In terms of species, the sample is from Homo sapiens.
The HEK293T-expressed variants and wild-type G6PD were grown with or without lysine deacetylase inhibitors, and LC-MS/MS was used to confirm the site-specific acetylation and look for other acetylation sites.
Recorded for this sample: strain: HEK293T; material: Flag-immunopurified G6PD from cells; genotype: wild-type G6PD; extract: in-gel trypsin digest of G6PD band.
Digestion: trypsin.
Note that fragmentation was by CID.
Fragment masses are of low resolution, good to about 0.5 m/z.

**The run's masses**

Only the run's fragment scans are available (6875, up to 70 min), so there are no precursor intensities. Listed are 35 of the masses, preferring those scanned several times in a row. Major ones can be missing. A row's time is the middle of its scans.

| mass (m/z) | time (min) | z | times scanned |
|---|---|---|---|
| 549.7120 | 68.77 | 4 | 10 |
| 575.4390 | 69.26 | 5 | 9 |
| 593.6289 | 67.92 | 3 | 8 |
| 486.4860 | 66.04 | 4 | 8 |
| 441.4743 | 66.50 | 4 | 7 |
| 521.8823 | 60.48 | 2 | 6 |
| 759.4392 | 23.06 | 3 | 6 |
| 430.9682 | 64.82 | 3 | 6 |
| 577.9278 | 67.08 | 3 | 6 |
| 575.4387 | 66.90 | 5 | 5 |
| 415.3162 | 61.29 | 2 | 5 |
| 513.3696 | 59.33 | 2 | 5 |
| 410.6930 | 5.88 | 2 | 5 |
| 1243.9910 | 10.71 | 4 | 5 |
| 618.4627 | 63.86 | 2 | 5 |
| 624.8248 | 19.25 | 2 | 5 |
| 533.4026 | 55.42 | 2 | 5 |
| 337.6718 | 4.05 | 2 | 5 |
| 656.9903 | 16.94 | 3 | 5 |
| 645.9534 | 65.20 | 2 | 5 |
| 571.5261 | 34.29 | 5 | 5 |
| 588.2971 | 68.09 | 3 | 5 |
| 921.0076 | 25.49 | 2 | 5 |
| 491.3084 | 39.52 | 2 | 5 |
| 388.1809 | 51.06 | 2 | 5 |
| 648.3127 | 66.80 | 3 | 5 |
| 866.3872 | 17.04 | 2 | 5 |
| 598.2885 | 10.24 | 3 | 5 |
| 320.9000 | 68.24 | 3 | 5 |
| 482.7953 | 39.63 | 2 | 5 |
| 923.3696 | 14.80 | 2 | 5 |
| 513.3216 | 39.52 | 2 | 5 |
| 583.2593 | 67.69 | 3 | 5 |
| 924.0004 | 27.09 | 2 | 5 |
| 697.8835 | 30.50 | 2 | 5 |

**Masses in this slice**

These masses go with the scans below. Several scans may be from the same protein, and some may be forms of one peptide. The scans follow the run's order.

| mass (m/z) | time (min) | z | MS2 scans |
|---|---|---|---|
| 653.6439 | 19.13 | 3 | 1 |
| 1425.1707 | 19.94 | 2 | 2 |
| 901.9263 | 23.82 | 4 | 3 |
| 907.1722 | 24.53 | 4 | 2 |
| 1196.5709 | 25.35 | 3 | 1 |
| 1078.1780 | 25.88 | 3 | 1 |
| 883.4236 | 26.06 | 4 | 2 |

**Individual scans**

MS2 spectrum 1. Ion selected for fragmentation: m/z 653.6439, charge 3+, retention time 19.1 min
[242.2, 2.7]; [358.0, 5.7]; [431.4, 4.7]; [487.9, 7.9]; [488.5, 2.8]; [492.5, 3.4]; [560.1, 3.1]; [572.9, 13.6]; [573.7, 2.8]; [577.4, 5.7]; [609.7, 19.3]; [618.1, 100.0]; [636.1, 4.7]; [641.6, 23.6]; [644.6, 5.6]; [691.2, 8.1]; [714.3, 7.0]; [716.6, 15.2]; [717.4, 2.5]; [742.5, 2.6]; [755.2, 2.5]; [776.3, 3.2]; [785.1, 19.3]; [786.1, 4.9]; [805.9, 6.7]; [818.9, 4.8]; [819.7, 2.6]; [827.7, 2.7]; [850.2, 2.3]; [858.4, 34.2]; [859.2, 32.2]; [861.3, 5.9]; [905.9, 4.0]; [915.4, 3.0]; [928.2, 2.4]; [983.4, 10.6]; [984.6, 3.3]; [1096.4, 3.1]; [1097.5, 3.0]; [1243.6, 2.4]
Sequence: QQLRDAEEQM[Oxidation]HGMKNK
Confidence: 90%
Runners-up: n/a
Source protein: Coiled-coil domain-containing protein 136 (CCDC136, Q96JN2)
Fragment annotation:
431.4  y7^2
577.4  y5
641.6  b5
714.3  y6
850.2  b14^2
861.3  y7

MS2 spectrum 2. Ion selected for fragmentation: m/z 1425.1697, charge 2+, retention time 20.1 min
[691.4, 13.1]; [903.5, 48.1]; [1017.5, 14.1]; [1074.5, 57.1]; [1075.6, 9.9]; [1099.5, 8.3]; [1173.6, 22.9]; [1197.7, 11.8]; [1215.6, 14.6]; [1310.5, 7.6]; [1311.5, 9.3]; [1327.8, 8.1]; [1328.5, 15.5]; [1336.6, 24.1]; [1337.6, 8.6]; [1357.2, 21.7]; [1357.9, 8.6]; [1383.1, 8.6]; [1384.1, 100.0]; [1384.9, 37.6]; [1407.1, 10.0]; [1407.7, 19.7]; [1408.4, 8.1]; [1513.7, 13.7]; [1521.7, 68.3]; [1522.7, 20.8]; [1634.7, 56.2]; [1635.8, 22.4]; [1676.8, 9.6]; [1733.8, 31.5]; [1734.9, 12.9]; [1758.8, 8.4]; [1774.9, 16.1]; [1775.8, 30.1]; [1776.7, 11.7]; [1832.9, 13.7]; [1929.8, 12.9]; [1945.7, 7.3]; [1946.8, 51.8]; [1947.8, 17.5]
Sequence: C[Carbamidomethyl]ISEVQANN[Deamidated]VVLGQYVGNPDGEGEATK
Confidence: 65%
Runners-up: C[Carbamidomethyl]ISEVQAN[Deamidated]NVVLGQYVGNPDGEGEATK - 10%; C[Carbamidomethyl]ISEVQ[Deamidated]ANNVVLGQYVGNPDGEGEATK - 10%
Source protein: Glucose-6-phosphate 1-dehydrogenase (G6PD, P11413)
Fragment annotation (first sequence):
691.4  y7
903.5  y9
1017.5  y10 or b9
1074.5  y11
1075.6  y11 iso1
1099.5  b10-NH3
1173.6  y12
1197.7  b11-H2O
1215.6  b11
1310.5  b12-H2O
1311.5  b12-NH3
1336.6  y13
1337.6  y13 iso1
1513.7  b14
1521.7  y15
1522.7  y15 iso1
1634.7  y16
1635.8  y16 iso1
1676.8  b15
1733.8  y17
1734.9  y17 iso1
1758.8  b16-NH3
1775.8  b16
1776.7  b16 iso1
1832.9  y18 or b17
1946.8  b18
1947.8  b18 iso1

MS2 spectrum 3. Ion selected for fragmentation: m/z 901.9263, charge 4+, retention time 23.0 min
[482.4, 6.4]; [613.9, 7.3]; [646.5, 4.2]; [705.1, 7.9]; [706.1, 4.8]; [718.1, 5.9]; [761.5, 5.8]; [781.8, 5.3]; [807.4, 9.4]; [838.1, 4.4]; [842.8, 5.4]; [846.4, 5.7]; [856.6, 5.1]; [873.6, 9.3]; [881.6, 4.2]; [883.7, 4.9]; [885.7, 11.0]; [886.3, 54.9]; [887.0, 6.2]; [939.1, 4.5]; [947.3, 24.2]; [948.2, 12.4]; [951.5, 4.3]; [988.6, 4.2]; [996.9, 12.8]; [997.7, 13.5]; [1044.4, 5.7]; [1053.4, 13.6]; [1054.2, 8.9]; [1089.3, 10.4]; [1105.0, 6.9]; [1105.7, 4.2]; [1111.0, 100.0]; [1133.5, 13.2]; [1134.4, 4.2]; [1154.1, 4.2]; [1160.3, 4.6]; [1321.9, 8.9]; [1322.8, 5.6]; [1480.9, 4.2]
Sequence: DVMQNHLLQM[Oxidation]LC[Carbamidomethyl]LVAMEKPASTN[Deamidated]SDDVRDEK
Confidence: 75%
Runners-up: DVM[Oxidation]QNHLLQMLC[Carbamidomethyl]LVAMEKPASTN[Deamidated]SDDVRDEK - 15%
Source protein: Glucose-6-phosphate 1-dehydrogenase (G6PD, P11413)
Fragment annotation (first sequence):
482.4  y8^2
613.9  b10^2
646.5  y5
761.5  y6
781.8  y14^2
846.4  y15^2
856.6  b14^2
885.7  y23^3
947.3  y17^2
951.5  b8
996.9  y18^2
1053.4  y19^2
1111.0  b29^3
1133.5  y20^2
1321.9  b23^2

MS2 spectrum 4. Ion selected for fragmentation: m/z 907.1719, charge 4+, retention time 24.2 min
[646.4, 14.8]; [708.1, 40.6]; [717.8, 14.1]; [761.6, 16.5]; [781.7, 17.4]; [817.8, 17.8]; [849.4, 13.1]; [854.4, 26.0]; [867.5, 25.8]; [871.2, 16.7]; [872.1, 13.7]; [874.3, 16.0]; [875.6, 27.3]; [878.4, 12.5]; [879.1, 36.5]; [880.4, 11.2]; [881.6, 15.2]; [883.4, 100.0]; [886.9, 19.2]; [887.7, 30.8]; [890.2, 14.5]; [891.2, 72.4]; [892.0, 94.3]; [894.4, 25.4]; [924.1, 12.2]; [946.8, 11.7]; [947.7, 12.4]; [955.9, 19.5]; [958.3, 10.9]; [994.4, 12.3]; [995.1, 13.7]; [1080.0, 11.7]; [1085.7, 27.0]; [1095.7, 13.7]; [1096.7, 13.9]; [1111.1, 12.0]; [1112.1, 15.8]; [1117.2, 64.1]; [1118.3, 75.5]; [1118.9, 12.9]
Sequence: DVM[Oxidation]QNHLLQMLC[Carbamidomethyl]LVAMEKPASTNSDDVRDEK with a sodium ion in place of a proton (+21.982 Da); the site is not settled
Confidence: 25%
Runners-up: DVMQNHLLQM[Oxidation]LC[Carbamidomethyl]LVAMEKPASTNSDDVRDEK, carrying a sodium ion in place of a proton (+21.982 Da) at an undetermined site - 10%
Source protein: Glucose-6-phosphate 1-dehydrogenase (G6PD, P11413), if the peptide is right
Fragment annotation (first sequence):
646.4  y5
761.6  y6
854.4  b7
892.0  b15^2
1095.7  b9

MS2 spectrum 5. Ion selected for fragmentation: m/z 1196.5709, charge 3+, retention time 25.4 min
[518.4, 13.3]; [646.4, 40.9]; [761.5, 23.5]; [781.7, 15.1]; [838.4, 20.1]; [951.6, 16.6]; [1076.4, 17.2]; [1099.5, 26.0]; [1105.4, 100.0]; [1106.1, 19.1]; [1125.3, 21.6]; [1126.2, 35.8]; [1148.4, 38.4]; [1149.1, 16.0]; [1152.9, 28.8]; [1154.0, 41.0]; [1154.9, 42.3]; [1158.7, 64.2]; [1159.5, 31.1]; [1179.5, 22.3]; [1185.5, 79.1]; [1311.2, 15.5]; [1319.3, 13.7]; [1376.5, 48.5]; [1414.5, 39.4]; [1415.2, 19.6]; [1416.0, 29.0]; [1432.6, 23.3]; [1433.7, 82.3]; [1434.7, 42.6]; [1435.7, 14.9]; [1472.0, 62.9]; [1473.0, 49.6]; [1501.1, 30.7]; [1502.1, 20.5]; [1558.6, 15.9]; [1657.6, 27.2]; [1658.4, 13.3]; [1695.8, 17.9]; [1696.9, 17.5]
Sequence: DVMQNHLLQMLC[Carbamidomethyl]LVAMEKPASTNSDDVRDEK
Confidence: 90%
Runners-up: n/a
Source protein: Glucose-6-phosphate 1-dehydrogenase (G6PD, P11413)
Fragment annotation:
646.4  y5
761.5  y6
781.7  y14^2
838.4  b7
951.6  b8
1125.3  y29^3
1158.7  y30^3
1319.3  y23^2
1414.5  b25^2
1432.6  y25^2
1433.7  y13
1434.7  y13 iso1
1472.0  b26^2
1501.1  y26^2
1695.8  b14
1696.9  b14 iso1

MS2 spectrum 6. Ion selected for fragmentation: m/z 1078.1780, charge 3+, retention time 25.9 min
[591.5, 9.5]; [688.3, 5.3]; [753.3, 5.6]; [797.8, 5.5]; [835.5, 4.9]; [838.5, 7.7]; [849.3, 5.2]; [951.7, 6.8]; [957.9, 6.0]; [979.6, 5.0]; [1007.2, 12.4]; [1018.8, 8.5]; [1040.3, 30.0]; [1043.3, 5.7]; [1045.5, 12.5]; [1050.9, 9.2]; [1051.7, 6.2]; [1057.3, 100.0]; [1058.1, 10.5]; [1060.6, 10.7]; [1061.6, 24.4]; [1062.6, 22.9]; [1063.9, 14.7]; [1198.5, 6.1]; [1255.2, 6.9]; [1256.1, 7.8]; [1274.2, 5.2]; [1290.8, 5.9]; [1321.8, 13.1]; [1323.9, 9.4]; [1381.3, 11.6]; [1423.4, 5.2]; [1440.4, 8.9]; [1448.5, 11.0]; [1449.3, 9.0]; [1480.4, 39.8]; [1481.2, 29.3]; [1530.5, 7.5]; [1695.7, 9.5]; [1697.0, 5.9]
Sequence: DVMQNHLLQMLC[Carbamidomethyl]LVAM[Oxidation]EKPASTN[Deamidated]SDDVR
Confidence: 50%
Runners-up: DVMQNHLLQM[Oxidation]LC[Carbamidomethyl]LVAMEKPASTN[Deamidated]SDDVR - 10%; DVMQNHLLQMLC[Carbamidomethyl]LVAM[Oxidation]EKPASTNSDDVR isolated at M+1 - 10%; DVMQNHLLQ[Deamidated]MLC[Carbamidomethyl]LVAM[Oxidation]EKPASTNSDDVR - 5%
Source protein: Glucose-6-phosphate 1-dehydrogenase (G6PD, P11413), if the peptide is right
Fragment annotation (first sequence):
591.5  y5
688.3  y6-H2O
838.5  b7
951.7  b8
1007.2  y26^3
1045.5  y10-NH3
1061.6  b9-H2O
1198.5  y21^2
1321.8  b23^2
1323.9  b11
1480.4  b26^2

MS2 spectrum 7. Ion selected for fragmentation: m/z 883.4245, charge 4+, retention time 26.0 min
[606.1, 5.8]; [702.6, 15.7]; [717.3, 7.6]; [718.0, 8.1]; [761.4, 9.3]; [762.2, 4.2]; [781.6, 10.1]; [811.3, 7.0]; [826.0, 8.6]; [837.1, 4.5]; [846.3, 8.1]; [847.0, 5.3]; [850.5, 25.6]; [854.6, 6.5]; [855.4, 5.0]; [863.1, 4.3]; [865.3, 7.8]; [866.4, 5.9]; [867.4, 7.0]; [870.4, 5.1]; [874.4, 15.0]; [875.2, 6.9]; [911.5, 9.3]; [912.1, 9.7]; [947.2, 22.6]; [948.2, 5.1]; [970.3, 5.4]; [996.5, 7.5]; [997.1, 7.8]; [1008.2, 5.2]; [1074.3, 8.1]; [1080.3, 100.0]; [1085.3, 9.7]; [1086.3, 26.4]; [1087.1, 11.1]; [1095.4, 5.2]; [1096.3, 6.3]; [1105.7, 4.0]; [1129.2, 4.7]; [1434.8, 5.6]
Sequence: DVMQNHLLQMLCLVAMEKPASTNSDDVRDEK
Confidence: 90%
Runners-up: n/a
Source protein: Glucose-6-phosphate 1-dehydrogenase (G6PD, P11413)
Fragment annotation:
702.6  y19^3
717.3  y13^2
761.4  y6
781.6  y14^2
837.1  y15-H2O^2
846.3  y15^2 or b15-H2O^2
911.5  y16^2
947.2  y17^2
996.5  y18^2
1086.3  b29^3

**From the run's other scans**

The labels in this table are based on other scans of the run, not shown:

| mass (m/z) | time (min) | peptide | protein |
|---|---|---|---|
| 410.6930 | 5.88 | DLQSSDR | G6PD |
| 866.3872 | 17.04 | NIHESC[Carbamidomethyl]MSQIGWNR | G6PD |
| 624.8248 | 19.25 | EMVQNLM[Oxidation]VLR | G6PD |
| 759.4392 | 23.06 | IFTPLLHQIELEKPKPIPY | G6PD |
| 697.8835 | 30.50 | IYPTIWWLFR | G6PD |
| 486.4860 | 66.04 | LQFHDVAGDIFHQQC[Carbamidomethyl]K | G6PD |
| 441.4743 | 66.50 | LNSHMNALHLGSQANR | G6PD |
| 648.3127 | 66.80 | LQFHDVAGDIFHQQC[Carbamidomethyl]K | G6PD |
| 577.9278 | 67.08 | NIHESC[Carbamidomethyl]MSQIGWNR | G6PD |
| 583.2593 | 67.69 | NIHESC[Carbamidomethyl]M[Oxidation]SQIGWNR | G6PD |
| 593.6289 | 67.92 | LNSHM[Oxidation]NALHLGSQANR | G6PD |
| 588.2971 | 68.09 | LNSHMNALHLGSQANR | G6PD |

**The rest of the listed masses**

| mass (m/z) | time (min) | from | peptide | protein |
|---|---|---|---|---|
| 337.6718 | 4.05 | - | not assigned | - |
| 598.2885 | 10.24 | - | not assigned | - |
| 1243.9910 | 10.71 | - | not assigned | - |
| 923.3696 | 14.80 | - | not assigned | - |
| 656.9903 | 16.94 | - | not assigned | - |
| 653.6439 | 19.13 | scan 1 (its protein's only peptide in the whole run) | QQLRDAEEQM[Oxidation]HGMKNK | CCDC136 (rests on one peptide) |
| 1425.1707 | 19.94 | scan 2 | C[Carbamidomethyl]ISEVQANN[Deamidated]VVLGQYVGNPDGEGEATK (site uncertain) | G6PD |
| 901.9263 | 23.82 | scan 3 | DVMQNHLLQM[Oxidation]LC[Carbamidomethyl]LVAMEKPASTN[Deamidated]SDDVRDEK (site uncertain) | G6PD |
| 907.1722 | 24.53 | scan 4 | DVM[Oxidation]QNHLLQMLC[Carbamidomethyl]LVAMEKPASTNSDDVRDEK, carrying a sodium ion in place of a proton (+21.982 Da) at an undetermined site (only a guess) | G6PD, if the peptide is right |
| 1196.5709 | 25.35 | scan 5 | DVMQNHLLQMLC[Carbamidomethyl]LVAMEKPASTNSDDVRDEK | G6PD |
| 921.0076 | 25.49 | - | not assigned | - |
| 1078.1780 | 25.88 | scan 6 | DVMQNHLLQMLC[Carbamidomethyl]LVAM[Oxidation]EKPASTN[Deamidated]SDDVR (only a guess) | G6PD, if the peptide is right |
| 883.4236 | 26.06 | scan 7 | DVMQNHLLQMLCLVAMEKPASTNSDDVRDEK | G6PD |
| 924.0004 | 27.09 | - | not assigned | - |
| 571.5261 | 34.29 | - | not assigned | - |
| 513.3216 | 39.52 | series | probably an ethoxylated polymer, one of a series with steps of C2H4O | - |
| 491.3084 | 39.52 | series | probably an ethoxylated polymer, one of a series with steps of C2H4O | - |
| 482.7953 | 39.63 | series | probably an ethoxylated polymer, one of a series with steps of C2H4O | - |
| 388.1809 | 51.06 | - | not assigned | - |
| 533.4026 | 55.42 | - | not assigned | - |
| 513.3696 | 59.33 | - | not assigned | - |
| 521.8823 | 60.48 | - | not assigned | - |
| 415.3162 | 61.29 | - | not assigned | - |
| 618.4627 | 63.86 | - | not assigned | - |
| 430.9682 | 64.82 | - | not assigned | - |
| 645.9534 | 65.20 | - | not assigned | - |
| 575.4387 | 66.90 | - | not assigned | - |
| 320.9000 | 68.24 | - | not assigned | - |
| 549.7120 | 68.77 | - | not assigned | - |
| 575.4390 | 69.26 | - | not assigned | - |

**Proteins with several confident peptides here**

- Scans 2, 3, 5 and 7: 2 peptides of Glucose-6-phosphate 1-dehydrogenase (G6PD, P11413). These scans cover residues 258-288 and 294-320 of its 515 residues. Scans 4 and 6 may belong here too.